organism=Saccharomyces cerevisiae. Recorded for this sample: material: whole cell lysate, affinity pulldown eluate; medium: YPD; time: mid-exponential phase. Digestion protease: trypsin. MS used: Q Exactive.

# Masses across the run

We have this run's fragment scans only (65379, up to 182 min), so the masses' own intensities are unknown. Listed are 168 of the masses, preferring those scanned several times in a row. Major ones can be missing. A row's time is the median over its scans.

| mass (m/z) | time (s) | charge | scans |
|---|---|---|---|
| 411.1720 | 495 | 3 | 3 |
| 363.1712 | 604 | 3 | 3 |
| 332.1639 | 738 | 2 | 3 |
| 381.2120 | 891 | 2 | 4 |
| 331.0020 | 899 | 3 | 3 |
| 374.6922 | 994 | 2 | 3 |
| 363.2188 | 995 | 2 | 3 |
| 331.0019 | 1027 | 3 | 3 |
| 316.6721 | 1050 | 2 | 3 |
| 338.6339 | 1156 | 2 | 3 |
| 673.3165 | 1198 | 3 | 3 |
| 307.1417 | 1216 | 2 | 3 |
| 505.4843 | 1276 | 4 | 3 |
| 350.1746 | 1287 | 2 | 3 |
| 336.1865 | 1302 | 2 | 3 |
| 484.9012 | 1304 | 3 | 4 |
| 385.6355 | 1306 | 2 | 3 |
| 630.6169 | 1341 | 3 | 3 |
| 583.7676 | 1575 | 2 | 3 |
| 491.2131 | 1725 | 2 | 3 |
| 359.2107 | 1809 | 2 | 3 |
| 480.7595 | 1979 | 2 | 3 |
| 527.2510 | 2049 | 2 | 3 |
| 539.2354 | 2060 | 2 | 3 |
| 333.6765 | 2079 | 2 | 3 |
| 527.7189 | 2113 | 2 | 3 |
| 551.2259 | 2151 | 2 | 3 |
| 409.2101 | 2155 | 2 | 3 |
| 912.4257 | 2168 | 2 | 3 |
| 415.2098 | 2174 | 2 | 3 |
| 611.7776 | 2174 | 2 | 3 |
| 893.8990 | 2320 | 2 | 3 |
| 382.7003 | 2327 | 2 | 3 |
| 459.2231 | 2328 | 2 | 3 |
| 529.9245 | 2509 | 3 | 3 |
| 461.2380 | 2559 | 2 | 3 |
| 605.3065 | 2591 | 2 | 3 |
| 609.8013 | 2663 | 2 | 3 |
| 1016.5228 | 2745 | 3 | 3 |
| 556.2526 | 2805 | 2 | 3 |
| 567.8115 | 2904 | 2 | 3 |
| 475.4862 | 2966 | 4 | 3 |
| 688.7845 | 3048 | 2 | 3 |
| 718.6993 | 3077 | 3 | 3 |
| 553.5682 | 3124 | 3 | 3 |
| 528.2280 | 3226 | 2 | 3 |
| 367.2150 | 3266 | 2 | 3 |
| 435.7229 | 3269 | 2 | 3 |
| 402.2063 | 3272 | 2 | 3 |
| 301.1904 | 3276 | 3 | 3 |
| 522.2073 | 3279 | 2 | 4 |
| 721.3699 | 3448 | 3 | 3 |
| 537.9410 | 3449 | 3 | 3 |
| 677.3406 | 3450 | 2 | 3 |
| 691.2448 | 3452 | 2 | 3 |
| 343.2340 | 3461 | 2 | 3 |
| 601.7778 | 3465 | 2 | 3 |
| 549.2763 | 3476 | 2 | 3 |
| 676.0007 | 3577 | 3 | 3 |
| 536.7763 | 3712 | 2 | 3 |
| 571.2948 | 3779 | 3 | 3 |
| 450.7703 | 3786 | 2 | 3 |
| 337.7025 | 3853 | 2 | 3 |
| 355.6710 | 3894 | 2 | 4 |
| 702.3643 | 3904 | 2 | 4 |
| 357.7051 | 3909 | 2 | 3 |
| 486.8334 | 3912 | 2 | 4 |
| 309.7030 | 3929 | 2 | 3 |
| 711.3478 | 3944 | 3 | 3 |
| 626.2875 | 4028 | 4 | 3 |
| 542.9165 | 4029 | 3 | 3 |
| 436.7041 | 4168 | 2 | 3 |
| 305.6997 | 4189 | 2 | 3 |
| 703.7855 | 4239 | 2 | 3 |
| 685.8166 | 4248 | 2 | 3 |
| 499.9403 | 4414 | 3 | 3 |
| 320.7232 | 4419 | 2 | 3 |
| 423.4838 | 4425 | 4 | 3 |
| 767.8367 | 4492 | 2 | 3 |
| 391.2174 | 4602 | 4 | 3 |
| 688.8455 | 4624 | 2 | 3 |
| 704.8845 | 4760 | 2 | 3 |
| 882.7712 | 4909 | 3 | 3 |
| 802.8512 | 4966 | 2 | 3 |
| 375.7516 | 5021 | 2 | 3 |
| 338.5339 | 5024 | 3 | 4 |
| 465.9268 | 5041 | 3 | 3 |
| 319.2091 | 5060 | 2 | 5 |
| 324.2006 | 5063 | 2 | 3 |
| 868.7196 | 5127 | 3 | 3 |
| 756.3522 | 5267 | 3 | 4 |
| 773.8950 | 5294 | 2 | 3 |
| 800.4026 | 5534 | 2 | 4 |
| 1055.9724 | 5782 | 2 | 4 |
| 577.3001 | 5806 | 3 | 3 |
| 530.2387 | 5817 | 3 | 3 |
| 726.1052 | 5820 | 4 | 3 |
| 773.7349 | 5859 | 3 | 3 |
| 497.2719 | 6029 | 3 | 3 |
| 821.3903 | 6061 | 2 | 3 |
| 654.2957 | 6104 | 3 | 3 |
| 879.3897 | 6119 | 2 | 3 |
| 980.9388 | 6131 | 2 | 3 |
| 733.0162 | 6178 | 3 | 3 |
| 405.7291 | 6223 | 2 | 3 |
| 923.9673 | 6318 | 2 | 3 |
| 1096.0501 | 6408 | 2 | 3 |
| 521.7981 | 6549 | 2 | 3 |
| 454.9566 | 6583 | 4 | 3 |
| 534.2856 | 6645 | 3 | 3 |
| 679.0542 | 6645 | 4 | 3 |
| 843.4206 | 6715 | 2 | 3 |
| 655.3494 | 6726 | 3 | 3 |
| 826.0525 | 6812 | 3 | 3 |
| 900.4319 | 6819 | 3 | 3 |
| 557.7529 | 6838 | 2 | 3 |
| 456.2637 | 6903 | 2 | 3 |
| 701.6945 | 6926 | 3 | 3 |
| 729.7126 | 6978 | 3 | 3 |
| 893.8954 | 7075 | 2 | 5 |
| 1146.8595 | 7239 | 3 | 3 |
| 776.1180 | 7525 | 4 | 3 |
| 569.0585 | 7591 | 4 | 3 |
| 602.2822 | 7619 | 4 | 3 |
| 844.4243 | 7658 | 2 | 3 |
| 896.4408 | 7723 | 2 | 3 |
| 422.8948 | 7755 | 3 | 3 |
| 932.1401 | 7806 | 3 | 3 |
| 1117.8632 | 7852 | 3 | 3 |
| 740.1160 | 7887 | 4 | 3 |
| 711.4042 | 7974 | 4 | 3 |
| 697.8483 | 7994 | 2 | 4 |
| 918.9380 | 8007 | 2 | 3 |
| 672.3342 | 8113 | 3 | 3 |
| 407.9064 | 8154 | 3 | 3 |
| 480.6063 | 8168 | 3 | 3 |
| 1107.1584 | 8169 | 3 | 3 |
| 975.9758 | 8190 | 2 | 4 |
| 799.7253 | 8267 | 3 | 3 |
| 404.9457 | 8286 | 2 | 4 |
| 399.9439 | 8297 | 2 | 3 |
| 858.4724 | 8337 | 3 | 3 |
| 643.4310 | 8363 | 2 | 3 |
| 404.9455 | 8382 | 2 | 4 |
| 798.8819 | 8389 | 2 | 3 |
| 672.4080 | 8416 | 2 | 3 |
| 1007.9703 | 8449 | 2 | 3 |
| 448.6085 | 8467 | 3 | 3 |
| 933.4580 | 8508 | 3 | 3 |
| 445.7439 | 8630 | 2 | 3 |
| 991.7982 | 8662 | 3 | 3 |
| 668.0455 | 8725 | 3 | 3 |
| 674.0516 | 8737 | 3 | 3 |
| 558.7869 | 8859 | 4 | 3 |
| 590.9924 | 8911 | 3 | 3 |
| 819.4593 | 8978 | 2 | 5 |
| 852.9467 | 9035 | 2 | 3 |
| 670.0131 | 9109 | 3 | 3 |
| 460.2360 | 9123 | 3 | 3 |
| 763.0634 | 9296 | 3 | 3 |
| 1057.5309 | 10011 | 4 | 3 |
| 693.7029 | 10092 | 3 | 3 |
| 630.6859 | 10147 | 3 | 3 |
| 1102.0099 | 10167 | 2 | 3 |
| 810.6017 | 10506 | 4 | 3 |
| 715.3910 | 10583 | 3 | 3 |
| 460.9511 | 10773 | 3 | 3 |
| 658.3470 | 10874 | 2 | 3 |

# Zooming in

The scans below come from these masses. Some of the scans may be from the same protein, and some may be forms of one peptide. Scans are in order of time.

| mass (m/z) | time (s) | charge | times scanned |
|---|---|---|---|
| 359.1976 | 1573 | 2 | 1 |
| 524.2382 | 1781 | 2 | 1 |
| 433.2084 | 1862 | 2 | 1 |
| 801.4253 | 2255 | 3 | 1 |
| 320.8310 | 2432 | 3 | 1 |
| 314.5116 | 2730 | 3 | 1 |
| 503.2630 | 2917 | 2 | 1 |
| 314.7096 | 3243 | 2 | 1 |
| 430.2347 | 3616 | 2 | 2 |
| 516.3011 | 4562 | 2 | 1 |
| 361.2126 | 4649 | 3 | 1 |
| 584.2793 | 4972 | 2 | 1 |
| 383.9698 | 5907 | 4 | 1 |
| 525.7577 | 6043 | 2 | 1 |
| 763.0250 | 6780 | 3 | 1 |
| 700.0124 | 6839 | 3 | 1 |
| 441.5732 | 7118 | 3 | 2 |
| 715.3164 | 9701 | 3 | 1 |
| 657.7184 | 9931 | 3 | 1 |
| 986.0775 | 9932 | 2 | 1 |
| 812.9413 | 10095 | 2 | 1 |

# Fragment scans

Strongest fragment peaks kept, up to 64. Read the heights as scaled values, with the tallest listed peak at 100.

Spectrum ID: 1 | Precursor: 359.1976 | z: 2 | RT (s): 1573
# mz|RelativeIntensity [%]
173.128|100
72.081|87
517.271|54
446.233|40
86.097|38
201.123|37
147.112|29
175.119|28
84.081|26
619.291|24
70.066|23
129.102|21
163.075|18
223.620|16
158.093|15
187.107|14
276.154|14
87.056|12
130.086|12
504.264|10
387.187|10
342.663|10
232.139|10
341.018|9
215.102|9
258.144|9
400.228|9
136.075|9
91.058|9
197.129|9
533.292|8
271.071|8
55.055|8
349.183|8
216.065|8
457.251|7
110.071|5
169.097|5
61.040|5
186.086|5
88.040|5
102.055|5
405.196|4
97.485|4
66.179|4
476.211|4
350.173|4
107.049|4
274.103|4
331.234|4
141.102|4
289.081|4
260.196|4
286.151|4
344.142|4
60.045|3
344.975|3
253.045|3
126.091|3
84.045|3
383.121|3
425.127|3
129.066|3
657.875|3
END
Likeliest peptide: SIAPSSR
How sure: very likely, 90%
Runners-up: none
Protein: Cytoplasmic export protein 1 (CEX1, Q12453)
Ion assignments: 60.045 -> a1, 70.066 -> Imm-P, 86.097 -> Imm-L/I, 141.102 -> int AP-CO, 158.093 -> y1-NH3, 169.097 -> int AP, 173.128 -> a2, 175.119 -> y1, 201.123 -> b2, 223.620 -> y4²⁺, 349.183 -> y3, 446.233 -> y4, 517.271 -> y5

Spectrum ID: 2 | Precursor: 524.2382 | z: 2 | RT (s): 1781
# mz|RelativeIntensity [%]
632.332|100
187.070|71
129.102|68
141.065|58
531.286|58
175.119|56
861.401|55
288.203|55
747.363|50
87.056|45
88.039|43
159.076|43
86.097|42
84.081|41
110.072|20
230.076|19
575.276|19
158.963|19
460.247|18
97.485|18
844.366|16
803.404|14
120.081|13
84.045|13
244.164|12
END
Likeliest peptide: ADNDTNEIR
How sure: near certain, 99%
Runners-up: none
Protein: Negative regulator of sporulation MDS3 (MDS3, P53094)
Ion assignments: 84.045 -> Imm-E-H2O, 86.097 -> Imm-L/I, 87.056 -> Imm-N, 88.039 -> Imm-D, 159.076 -> a2, 175.119 -> y1, 187.070 -> b2, 230.076 -> int DN, 288.203 -> y2, 531.286 -> y4, 632.332 -> y5, 747.363 -> y6, 861.401 -> y7

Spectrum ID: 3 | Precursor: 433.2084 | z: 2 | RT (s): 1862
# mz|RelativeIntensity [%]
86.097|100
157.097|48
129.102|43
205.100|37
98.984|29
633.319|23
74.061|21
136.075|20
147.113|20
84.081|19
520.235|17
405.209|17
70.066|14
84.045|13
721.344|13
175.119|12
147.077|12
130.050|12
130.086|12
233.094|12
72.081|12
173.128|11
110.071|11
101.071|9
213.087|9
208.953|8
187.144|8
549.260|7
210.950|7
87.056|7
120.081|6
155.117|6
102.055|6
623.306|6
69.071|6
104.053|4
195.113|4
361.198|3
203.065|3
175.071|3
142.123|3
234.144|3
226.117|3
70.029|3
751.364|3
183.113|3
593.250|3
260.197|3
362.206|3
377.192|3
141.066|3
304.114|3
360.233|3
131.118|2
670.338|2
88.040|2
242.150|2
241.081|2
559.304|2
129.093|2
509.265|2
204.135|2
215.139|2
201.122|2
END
Likeliest peptide: TMIDSGNK
How sure: near certain, 99%
Runners-up: none
Protein: Protein BCP1 (BCP1, Q06338)
Ion assignments: 74.061 -> a1, 84.081 -> Imm-K-NH3, 86.097 -> Imm-L/I, 87.056 -> Imm-N, 88.040 -> Imm-D, 104.053 -> Imm-M, 129.102 -> y1-H2O, 130.086 -> y1-NH3, 147.113 -> y1, 205.100 -> a2, 233.094 -> b2, 405.209 -> y4, 520.235 -> y5, 633.319 -> y6

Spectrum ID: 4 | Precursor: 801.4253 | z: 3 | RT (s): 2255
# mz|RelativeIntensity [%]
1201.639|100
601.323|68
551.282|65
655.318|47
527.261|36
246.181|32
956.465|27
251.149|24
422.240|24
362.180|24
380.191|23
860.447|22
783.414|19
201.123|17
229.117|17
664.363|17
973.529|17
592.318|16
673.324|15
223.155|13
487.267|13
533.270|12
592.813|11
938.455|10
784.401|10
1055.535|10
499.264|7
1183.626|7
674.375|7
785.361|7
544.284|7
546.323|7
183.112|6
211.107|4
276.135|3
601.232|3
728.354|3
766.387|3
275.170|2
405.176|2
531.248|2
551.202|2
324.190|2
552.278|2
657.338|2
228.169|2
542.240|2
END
Likeliest peptide: no peptide assigned

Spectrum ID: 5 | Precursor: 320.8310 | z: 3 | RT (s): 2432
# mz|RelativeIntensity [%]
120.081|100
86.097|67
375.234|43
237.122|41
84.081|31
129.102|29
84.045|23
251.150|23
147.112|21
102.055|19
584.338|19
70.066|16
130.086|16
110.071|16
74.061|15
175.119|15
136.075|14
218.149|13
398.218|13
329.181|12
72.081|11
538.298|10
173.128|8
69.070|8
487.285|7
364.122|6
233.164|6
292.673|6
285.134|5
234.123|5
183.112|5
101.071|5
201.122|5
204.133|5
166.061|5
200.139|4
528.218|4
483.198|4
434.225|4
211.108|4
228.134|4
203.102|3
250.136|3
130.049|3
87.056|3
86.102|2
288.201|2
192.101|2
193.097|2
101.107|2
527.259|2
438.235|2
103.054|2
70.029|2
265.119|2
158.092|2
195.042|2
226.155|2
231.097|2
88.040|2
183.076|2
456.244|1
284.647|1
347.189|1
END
Likeliest peptide: IHFESEAK
How sure: near certain, 99%
Runners-up: none
Protein: Protein BCP1 (BCP1, Q06338)
Ion assignments: 74.061 -> y1²⁺, 84.045 -> Imm-E-H2O, 84.081 -> Imm-K-NH3, 86.097 -> Imm-L/I, 101.107 -> Imm-K, 102.055 -> Imm-E, 110.071 -> Imm-H, 120.081 -> Imm-F, 129.102 -> y1-H2O, 130.086 -> y1-NH3, 147.112 -> y1, 200.139 -> y2-H2O, 201.122 -> y2-NH3, 218.149 -> y2, 251.150 -> b2, 285.134 -> int HF, 329.181 -> y3-H2O, 347.189 -> y3, 398.218 -> b3, 434.225 -> y4, 527.259 -> b4

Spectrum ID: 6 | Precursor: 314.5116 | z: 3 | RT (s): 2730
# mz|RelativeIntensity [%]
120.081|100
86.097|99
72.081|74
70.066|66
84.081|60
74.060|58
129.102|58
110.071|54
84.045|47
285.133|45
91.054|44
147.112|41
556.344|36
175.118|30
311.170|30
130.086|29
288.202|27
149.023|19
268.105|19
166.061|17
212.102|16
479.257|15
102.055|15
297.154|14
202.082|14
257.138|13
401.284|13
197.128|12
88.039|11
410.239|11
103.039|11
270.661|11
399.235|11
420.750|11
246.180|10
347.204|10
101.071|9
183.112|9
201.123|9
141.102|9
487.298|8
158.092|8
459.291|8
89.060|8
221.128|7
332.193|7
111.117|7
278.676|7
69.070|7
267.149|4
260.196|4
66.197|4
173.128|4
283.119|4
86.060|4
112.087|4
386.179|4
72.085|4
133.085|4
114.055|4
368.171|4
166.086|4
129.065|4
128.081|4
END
Likeliest peptide: TFHPNVVK
How sure: near certain, 99%
Runners-up: none
Protein: Saccharopine dehydrogenase [NADP(+), L-glutamate-forming] (LYS9, P38999)
Ion assignments: 70.066 -> Imm-P, 72.081 -> Imm-V, 74.060 -> y1²⁺, 84.081 -> Imm-K-NH3, 110.071 -> Imm-H, 120.081 -> Imm-F, 129.102 -> y1-H2O, 130.086 -> y1-NH3, 147.112 -> y1, 173.128 -> y3²⁺, 221.128 -> a2, 246.180 -> y2, 278.676 -> y5²⁺, 311.170 -> int PNV, 347.204 -> y6²⁺, 368.171 -> b3-H2O, 386.179 -> b3, 410.239 -> int PNVV, 459.291 -> y4, 556.344 -> y5

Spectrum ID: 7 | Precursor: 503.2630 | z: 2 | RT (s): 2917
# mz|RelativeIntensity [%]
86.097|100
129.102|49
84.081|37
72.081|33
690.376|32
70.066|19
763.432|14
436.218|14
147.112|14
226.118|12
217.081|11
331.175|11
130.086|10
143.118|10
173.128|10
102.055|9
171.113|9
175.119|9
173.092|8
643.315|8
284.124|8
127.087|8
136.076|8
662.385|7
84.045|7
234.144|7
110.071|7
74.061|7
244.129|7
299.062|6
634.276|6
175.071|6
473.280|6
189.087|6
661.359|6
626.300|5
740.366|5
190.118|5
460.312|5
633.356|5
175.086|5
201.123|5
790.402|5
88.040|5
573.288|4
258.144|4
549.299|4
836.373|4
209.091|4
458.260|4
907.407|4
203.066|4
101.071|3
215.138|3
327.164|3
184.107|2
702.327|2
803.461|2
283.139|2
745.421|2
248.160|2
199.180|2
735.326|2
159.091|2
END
Likeliest peptide: DSIGGNITTK
How sure: near certain, 98%
Runners-up: none
Protein: Probable phospholipid-transporting ATPase DNF3 (DNF3, Q12674)
Ion assignments: 74.061 -> Imm-T, 84.081 -> Imm-K-NH3, 86.097 -> Imm-L/I, 88.040 -> a1, 129.102 -> y1-H2O, 130.086 -> y1-NH3, 147.112 -> y1, 175.071 -> a2, 203.066 -> b2, 248.160 -> y2, 258.144 -> int SIG, 633.356 -> y6, 690.376 -> y7, 803.461 -> y8

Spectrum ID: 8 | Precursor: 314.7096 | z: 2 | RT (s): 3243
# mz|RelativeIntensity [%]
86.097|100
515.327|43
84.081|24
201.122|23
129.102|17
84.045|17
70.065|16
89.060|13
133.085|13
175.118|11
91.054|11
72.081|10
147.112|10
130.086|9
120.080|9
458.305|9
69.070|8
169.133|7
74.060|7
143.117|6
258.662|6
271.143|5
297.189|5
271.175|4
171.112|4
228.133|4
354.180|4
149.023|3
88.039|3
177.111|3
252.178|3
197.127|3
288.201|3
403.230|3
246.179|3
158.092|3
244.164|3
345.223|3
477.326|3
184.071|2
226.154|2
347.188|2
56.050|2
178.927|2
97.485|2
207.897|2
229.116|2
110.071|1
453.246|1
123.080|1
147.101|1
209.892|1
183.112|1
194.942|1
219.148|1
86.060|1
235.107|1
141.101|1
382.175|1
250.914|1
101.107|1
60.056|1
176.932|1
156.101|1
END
Likeliest peptide: unassigned

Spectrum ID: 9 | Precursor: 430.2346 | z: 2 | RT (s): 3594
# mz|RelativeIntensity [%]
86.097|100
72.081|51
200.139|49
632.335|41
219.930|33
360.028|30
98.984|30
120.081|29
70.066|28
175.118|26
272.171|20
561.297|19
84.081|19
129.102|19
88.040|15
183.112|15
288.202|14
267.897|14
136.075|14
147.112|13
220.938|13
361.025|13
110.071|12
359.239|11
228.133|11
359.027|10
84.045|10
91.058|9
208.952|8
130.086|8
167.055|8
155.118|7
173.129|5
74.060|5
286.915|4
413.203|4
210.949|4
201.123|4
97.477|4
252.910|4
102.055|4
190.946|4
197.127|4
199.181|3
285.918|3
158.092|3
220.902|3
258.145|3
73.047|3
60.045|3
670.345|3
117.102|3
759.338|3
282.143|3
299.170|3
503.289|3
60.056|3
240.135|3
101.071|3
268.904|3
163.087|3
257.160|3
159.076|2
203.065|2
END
Likeliest peptide: NLASDALR
How sure: near certain, 98%
Runners-up: none
Protein: Calcium-transporting ATPase 2 (PMC1, P38929)
Ion assignments: 60.045 -> Imm-S, 86.097 -> Imm-L/I, 88.040 -> Imm-D, 158.092 -> y1-NH3, 175.118 -> y1, 200.139 -> a2, 228.133 -> b2, 282.143 -> b3-NH3, 288.202 -> y2, 299.170 -> b3, 359.239 -> y3, 561.297 -> y5, 632.335 -> y6

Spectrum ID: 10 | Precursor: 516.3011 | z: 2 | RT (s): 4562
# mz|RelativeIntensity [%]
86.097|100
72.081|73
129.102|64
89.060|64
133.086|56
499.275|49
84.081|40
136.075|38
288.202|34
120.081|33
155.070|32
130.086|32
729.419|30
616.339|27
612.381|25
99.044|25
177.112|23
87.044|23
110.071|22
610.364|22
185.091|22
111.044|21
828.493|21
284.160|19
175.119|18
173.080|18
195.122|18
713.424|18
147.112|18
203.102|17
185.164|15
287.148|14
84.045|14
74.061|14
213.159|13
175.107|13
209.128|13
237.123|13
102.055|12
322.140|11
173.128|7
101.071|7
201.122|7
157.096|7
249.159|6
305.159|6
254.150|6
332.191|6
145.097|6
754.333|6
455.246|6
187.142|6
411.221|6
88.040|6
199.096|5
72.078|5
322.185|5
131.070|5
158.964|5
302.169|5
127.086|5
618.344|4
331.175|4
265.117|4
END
Likeliest peptide: TTVLVNDIR via the M+1 peak
How sure: near certain, 99%
Runners-up: none
Protein: Negative regulator of sporulation MDS3 (MDS3, P53094)
Ion assignments: 72.081 -> Imm-V, 74.061 -> a1, 86.097 -> Imm-L/I, 88.040 -> Imm-D, 175.107 -> a2, 175.119 -> y1, 185.091 -> b2-H2O, 203.102 -> b2, 284.160 -> b3-H2O, 288.202 -> y2, 302.169 -> b3, 610.364 -> b6-H2O, 616.339 -> y5, 729.419 -> y6, 828.493 -> y7

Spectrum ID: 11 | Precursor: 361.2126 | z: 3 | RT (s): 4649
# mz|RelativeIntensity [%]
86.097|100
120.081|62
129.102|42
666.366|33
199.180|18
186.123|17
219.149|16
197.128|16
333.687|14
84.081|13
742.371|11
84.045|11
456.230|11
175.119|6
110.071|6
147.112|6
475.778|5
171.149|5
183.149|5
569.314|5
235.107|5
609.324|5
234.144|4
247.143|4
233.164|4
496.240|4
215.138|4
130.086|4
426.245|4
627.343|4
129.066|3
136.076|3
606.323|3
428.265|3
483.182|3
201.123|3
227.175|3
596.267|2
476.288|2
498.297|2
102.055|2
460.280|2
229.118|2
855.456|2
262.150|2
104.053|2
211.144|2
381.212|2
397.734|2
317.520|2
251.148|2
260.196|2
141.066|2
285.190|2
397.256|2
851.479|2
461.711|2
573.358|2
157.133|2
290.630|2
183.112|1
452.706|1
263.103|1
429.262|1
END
Likeliest peptide: ILLDETHLK
How sure: near certain, 99%
Runners-up: none
Protein: General transcription and DNA repair factor IIH subunit SSL1 (SSL1, Q04673)
Ion assignments: 84.045 -> Imm-E-H2O, 84.081 -> Imm-K-NH3, 86.097 -> Imm-L/I, 102.055 -> Imm-E, 110.071 -> Imm-H, 129.102 -> y1-H2O, 130.086 -> y1-NH3, 147.112 -> y1, 199.180 -> a2, 227.175 -> b2, 260.196 -> y2, 397.256 -> y3, 483.182 -> int DETH, 498.297 -> y4, 627.343 -> y5, 742.371 -> y6, 855.456 -> y7
Looks chimeric with: ELFVVGKPIGHSR [z=4] - 175.119 -> y1, 262.150 -> y2, 456.230 -> y4, 569.314 -> y5, 666.366 -> y6, 851.479 -> y8

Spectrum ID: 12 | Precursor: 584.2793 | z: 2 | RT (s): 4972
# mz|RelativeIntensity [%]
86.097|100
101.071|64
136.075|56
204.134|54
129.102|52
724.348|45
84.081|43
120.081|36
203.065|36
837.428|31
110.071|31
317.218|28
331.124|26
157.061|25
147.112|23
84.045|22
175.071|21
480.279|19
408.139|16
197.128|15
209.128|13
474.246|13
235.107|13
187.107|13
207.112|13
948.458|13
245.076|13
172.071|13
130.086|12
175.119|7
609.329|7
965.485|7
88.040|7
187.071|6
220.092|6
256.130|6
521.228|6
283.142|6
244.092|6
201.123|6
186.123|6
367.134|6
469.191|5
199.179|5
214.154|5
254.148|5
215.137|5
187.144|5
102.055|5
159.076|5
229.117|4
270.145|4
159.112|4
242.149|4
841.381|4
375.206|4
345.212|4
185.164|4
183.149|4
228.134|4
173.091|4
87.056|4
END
Likeliest peptide: SDQIDEYLGK
How sure: near certain, 99%
Runners-up: none
Protein: Negative regulator of sporulation MDS3 (MDS3, P53094)
Ion assignments: 84.045 -> Imm-E-H2O, 84.081 -> Imm-K-NH3, 86.097 -> Imm-L/I, 88.040 -> Imm-D, 101.071 -> Imm-Q, 102.055 -> Imm-E, 129.102 -> y1-H2O, 130.086 -> y1-NH3, 136.075 -> Imm-Y, 147.112 -> y1, 175.071 -> a2, 186.123 -> y2-H2O, 187.107 -> y2-NH3, 201.123 -> int ID-CO, 203.065 -> b2, 204.134 -> y2, 214.154 -> int QI-CO, 229.117 -> int ID, 242.149 -> int QI, 244.092 -> int DQ, 245.076 -> int DE, 317.218 -> y3, 331.124 -> b3, 408.139 -> int DEY, 474.246 -> y8-H2O²⁺, 480.279 -> y4, 609.329 -> y5, 724.348 -> y6, 837.428 -> y7, 948.458 -> y8-NH3, 965.485 -> y8

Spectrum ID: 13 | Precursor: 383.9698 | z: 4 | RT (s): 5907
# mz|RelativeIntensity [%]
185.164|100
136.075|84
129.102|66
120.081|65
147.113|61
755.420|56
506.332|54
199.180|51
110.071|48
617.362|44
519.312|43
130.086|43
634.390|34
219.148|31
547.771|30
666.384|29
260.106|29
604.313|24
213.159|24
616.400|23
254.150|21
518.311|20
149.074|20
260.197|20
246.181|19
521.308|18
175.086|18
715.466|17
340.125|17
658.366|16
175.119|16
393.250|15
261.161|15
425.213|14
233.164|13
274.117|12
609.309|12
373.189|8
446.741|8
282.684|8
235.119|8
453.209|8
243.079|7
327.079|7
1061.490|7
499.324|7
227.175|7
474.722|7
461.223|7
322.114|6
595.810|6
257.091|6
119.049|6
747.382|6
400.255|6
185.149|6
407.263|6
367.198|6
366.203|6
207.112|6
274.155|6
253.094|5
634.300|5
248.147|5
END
Likeliest peptide: ILVLSDHPHNFLK
How sure: near certain, 99%
Runners-up: none
Protein: Increased recombination centers protein 6 (IRC6, P43615)
Ion assignments: 110.071 -> Imm-H, 120.081 -> Imm-F, 129.102 -> y1-H2O, 130.086 -> y1-NH3, 147.113 -> y1, 199.180 -> a2, 227.175 -> b2, 260.197 -> y2, 261.161 -> y4²⁺, 322.114 -> int SDH-H2O, 340.125 -> int SDH, 407.263 -> y3, 446.741 -> y7²⁺, 453.209 -> int LSDH, 521.308 -> y4, 547.771 -> y9²⁺, 604.313 -> y10²⁺, 609.309 -> int PHNFL, 658.366 -> y5, 755.420 -> y6

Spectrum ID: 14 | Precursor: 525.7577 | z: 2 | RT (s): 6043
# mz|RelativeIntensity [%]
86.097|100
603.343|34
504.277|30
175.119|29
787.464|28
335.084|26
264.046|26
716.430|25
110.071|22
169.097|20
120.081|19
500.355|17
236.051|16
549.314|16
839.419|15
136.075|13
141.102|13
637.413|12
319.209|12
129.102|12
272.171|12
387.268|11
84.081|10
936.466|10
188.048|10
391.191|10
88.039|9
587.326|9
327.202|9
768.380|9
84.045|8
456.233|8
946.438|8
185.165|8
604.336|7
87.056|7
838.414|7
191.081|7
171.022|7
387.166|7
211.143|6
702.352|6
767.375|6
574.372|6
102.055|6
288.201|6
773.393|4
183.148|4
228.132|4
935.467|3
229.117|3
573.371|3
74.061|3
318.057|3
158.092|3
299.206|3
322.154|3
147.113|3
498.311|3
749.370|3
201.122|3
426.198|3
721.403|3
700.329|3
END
Likeliest peptide: NC(+45.99)ALVLSER
How sure: near certain, 99%
Runners-up: none
Protein: Protein BCP1 (BCP1, Q06338)
Ion assignments: 84.045 -> Imm-E-H2O, 86.097 -> Imm-L/I, 87.056 -> a1, 102.055 -> Imm-E, 158.092 -> y1-NH3, 175.119 -> y1, 201.122 -> int LS, 236.051 -> a2, 264.046 -> b2, 318.057 -> b3-NH3, 335.084 -> b3, 391.191 -> y3, 504.277 -> y4, 603.343 -> y5, 716.430 -> y6, 787.464 -> y7, 936.466 -> y8

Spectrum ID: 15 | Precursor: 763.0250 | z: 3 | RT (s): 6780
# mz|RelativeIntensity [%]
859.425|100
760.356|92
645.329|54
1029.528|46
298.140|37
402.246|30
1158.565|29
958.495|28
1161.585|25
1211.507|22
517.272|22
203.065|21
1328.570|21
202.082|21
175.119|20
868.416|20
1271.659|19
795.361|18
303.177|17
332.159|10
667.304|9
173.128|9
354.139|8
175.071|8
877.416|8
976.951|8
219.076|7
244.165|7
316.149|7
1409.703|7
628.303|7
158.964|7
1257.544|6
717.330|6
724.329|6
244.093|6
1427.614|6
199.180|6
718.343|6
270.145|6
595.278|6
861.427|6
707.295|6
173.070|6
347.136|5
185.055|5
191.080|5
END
Likeliest peptide: unassigned

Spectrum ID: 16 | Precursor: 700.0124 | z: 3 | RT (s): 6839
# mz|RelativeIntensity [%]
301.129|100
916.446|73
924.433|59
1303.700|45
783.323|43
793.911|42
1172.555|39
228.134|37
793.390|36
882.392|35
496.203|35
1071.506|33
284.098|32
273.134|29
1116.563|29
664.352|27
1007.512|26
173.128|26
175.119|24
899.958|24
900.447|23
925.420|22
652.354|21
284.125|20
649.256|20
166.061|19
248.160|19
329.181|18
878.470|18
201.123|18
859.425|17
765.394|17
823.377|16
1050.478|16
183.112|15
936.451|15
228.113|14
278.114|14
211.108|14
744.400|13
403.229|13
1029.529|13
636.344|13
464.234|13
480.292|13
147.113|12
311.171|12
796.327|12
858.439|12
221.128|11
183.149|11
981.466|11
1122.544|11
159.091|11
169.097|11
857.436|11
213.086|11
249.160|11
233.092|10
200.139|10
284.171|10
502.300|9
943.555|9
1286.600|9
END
Likeliest peptide: AHN(+0.98)GSSIDVVSIGDQNVLDR via the M+1 peak
How sure: very likely, 90%
Runners-up: none
Protein: Probable phospholipid-transporting ATPase DNF3 (DNF3, Q12674)
Ion assignments: 175.119 -> y1, 278.114 -> b6²⁺, 403.229 -> y3, 502.300 -> y4, 744.400 -> y6, 783.323 -> b8, 859.425 -> y7, 882.392 -> b9, 916.446 -> y8, 936.451 -> y18-NH3²⁺, 981.466 -> b10, 1029.529 -> y9, 1050.478 -> b11-H2O, 1116.563 -> y10

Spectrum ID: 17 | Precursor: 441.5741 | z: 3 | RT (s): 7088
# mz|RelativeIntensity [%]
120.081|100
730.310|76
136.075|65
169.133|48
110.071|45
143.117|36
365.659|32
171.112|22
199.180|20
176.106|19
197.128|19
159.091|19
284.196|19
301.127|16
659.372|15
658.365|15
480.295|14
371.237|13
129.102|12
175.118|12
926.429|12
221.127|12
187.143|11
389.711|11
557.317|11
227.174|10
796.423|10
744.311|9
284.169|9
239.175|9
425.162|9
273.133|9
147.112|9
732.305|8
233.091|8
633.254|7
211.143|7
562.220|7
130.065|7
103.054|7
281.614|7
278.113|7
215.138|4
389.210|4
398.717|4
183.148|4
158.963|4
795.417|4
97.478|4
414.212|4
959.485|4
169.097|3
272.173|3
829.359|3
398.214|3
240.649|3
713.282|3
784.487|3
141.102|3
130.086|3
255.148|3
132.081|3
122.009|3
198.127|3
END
Likeliest peptide: GLLLPVPAHC(+45.99)TR
How sure: near certain, 99%
Runners-up: none
Protein: General transcription and DNA repair factor IIH subunit SSL1 (SSL1, Q04673)
Ion assignments: 110.071 -> Imm-H, 143.117 -> a2, 171.112 -> b2, 175.118 -> y1, 281.614 -> y4²⁺, 284.196 -> b3, 365.659 -> y6²⁺, 425.162 -> y3, 562.220 -> y4, 633.254 -> y5, 713.282 -> y6-NH3, 730.310 -> y6, 926.429 -> y8

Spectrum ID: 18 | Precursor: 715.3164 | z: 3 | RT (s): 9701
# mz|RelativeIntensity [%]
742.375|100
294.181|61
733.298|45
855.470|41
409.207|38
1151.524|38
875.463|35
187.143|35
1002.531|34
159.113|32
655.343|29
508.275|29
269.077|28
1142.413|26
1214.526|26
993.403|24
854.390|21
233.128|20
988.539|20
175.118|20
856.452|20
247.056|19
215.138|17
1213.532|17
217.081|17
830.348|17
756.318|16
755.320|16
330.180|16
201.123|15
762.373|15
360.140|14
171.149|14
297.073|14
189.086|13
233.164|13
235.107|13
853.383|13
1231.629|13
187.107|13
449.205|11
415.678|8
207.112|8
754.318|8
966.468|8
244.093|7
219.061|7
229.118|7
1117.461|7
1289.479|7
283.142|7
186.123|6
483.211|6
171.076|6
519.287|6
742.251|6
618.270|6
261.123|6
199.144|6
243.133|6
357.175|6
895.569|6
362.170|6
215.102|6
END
Likeliest peptide: TDGKESDPYC(+45.99)FLSFVDFK
How sure: near certain, 99%
Runners-up: none
Protein: Protein BCP1 (BCP1, Q06338)
Ion assignments: 186.123 -> int GK, 187.107 -> int VD-CO, 189.086 -> a2, 201.123 -> int LS, 207.112 -> int SF-CO, 215.102 -> int VD, 217.081 -> b2, 233.128 -> int PY-CO, 235.107 -> int SF, 261.123 -> int PY, 269.077 -> int C(+45.99)F-CO, 294.181 -> y2, 297.073 -> int C(+45.99)F, 362.170 -> int FVD, 409.207 -> y3, 415.678 -> b8²⁺, 449.205 -> int SFVD, 508.275 -> y4, 618.270 -> b6, 655.343 -> y5, 733.298 -> b7, 742.375 -> y6, 755.320 -> y12-NH3²⁺, 830.348 -> b8, 1002.531 -> y8, 1142.413 -> b10, 1151.524 -> y9, 1289.479 -> b11

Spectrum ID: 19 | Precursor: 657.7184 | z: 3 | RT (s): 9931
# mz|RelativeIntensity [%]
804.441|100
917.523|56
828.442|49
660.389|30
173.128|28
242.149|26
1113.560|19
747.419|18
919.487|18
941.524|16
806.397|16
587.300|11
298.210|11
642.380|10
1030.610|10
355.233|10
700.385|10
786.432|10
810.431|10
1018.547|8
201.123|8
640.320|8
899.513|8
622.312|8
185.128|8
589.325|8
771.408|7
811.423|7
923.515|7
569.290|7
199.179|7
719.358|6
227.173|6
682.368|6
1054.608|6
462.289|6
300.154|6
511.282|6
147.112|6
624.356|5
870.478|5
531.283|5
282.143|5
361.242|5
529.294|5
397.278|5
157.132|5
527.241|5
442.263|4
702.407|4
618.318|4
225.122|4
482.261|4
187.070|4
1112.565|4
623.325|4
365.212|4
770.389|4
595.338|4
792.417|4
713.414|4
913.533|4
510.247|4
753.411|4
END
Likeliest peptide: IQLSSLADLILGSPTTTIK
How sure: near certain, 99%
Runners-up: none
Protein: Protein BCP1 (BCP1, Q06338)
Ion assignments: 147.112 -> y1, 157.132 -> int LA-CO, 173.128 -> int LS-CO, 185.128 -> int LA, 187.070 -> int AD, 199.179 -> int LI-CO, 201.123 -> int LS, 225.122 -> b2-NH3, 227.173 -> int LI, 242.149 -> b2, 300.154 -> int LAD, 355.233 -> b3, 361.242 -> y3, 365.212 -> y7-H2O²⁺, 397.278 -> int LILG, 442.263 -> b4, 462.289 -> y4, 511.282 -> b5-H2O, 529.294 -> b5, 642.380 -> b6, 660.389 -> y6, 713.414 -> b7, 747.419 -> y7, 786.432 -> y8-H2O, 804.441 -> y8, 810.431 -> b8-H2O, 828.442 -> b8, 899.513 -> y9-H2O, 913.533 -> a9, 917.523 -> y9, 923.515 -> b9-H2O, 941.524 -> b9, 1030.610 -> y10, 1054.608 -> b10

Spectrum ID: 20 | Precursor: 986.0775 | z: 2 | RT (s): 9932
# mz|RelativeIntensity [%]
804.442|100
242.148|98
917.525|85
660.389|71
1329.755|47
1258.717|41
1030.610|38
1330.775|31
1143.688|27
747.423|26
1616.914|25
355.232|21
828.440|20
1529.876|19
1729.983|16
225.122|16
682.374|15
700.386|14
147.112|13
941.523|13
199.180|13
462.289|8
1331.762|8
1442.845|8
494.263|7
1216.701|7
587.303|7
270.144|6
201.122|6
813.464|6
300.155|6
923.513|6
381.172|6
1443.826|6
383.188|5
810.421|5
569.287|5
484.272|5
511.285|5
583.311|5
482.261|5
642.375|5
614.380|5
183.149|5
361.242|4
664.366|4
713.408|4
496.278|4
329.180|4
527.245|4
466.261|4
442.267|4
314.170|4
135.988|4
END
The same neutral mass as scan 19, at another charge and at about the same time. The peaks in common include scan 19's y1, y3, y4, y6, y7, y8, y9 and y10.
Likeliest peptide: IQLSSLADLILGSPTTTIK
How sure: very likely, 90%
Runners-up: none
Protein: Protein BCP1 (BCP1, Q06338)
Ion assignments: 147.112 -> y1, 201.122 -> int LS, 225.122 -> b2-NH3, 242.148 -> b2, 300.155 -> int LAD, 329.180 -> int QLS, 355.232 -> b3, 361.242 -> y3, 442.267 -> b4, 462.289 -> y4, 511.285 -> b5-H2O, 614.380 -> a6, 642.375 -> b6, 660.389 -> y6, 713.408 -> b7, 747.423 -> y7, 804.442 -> y8, 828.440 -> b8, 917.525 -> y9, 923.513 -> b9-H2O, 941.523 -> b9, 1030.610 -> y10, 1143.688 -> y11, 1258.717 -> y12, 1329.755 -> y13, 1442.845 -> y14, 1529.876 -> y15, 1616.914 -> y16, 1729.983 -> y17

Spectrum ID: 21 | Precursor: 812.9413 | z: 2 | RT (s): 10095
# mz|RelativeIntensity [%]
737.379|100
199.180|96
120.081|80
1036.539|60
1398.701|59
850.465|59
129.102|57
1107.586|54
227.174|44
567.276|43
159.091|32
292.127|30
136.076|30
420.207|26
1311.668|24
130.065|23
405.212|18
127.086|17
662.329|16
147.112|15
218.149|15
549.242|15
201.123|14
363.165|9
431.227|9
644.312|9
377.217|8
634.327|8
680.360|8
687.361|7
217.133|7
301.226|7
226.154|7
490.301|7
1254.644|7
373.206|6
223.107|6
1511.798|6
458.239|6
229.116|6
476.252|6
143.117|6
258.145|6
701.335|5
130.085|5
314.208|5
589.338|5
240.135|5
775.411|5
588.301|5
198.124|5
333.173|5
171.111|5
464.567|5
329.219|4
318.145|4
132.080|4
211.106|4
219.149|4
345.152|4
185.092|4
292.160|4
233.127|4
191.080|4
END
Likeliest peptide: ILSGFAWLGLFSDAK
How sure: near certain, 99%
Runners-up: none
Protein: Saccharopine dehydrogenase [NADP(+), L-glutamate-forming] (LYS9, P38999)
Ion assignments: 120.081 -> Imm-F, 129.102 -> y1-H2O, 130.085 -> y1-NH3, 143.117 -> int LG-CO, 147.112 -> y1, 159.091 -> Imm-W, 171.111 -> int LG, 199.180 -> a2, 201.123 -> y2-NH3, 218.149 -> y2, 227.174 -> b2, 240.135 -> int LSG-H2O, 258.145 -> int LSG, 292.127 -> int SGF, 314.208 -> b3, 333.173 -> y3, 363.165 -> int SGFA, 405.212 -> int LSGF, 420.207 -> y4, 567.276 -> y5, 589.338 -> b6, 680.360 -> y6, 737.379 -> y7, 775.411 -> b7, 850.465 -> y8, 1036.539 -> y9, 1107.586 -> y10, 1254.644 -> y11, 1311.668 -> y12, 1398.701 -> y13

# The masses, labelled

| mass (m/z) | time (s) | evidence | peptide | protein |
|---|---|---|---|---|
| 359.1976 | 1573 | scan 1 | SIAPSSR | CEX1 |
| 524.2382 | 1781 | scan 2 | ADNDTNEIR | MDS3 |
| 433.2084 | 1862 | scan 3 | TMIDSGNK | BCP1 |
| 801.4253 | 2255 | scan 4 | not assigned | - |
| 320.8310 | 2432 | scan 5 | IHFESEAK | BCP1 |
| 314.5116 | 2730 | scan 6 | TFHPNVVK | LYS9 |
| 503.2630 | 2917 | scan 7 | DSIGGNITTK | DNF3 |
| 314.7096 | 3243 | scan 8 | not assigned | - |
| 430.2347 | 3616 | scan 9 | NLASDALR | PMC1 |
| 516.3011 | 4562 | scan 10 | TTVLVNDIR via the M+1 peak | MDS3 |
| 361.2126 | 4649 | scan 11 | ILLDETHLK | SSL1 |
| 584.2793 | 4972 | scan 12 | SDQIDEYLGK | MDS3 |
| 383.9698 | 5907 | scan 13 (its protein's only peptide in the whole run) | ILVLSDHPHNFLK | IRC6 (rests on one peptide) |
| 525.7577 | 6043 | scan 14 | NC(+45.99)ALVLSER | BCP1 |
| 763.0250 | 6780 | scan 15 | not assigned | - |
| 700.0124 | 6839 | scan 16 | AHN(+0.98)GSSIDVVSIGDQNVLDR via the M+1 peak | DNF3 |
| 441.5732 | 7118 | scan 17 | GLLLPVPAHC(+45.99)TR | SSL1 |
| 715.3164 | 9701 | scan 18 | TDGKESDPYC(+45.99)FLSFVDFK | BCP1 |
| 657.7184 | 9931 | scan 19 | IQLSSLADLILGSPTTTIK | BCP1 |
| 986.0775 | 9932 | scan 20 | IQLSSLADLILGSPTTTIK | BCP1 |
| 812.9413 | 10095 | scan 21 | ILSGFAWLGLFSDAK | LYS9 |

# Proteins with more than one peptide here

- Scans 2, 10 and 12: 3 peptides of Negative regulator of sporulation MDS3 (MDS3, P53094). These scans cover residues 136-144, 310-319 and 1442-1450 of its 1487 residues.
- Scans 3, 5, 14, 18, 19 and 20: 5 peptides of Protein BCP1 (BCP1, Q06338). These scans cover residues 83-119, 143-159 and 247-254 of its 283 residues.
- Scans 6 and 21: 2 peptides of Saccharopine dehydrogenase [NADP(+), L-glutamate-forming] (LYS9, P38999). These scans cover residues 78-85 and 314-328 of its 446 residues.
- Scans 7 and 16: 2 peptides of Probable phospholipid-transporting ATPase DNF3 (DNF3, Q12674). These scans cover residues 617-636 and 1618-1627 of its 1656 residues.
- Scans 11 and 17: 2 peptides of General transcription and DNA repair factor IIH subunit SSL1 (SSL1, Q04673). These scans cover residues 219-230 and 290-298 of its 461 residues.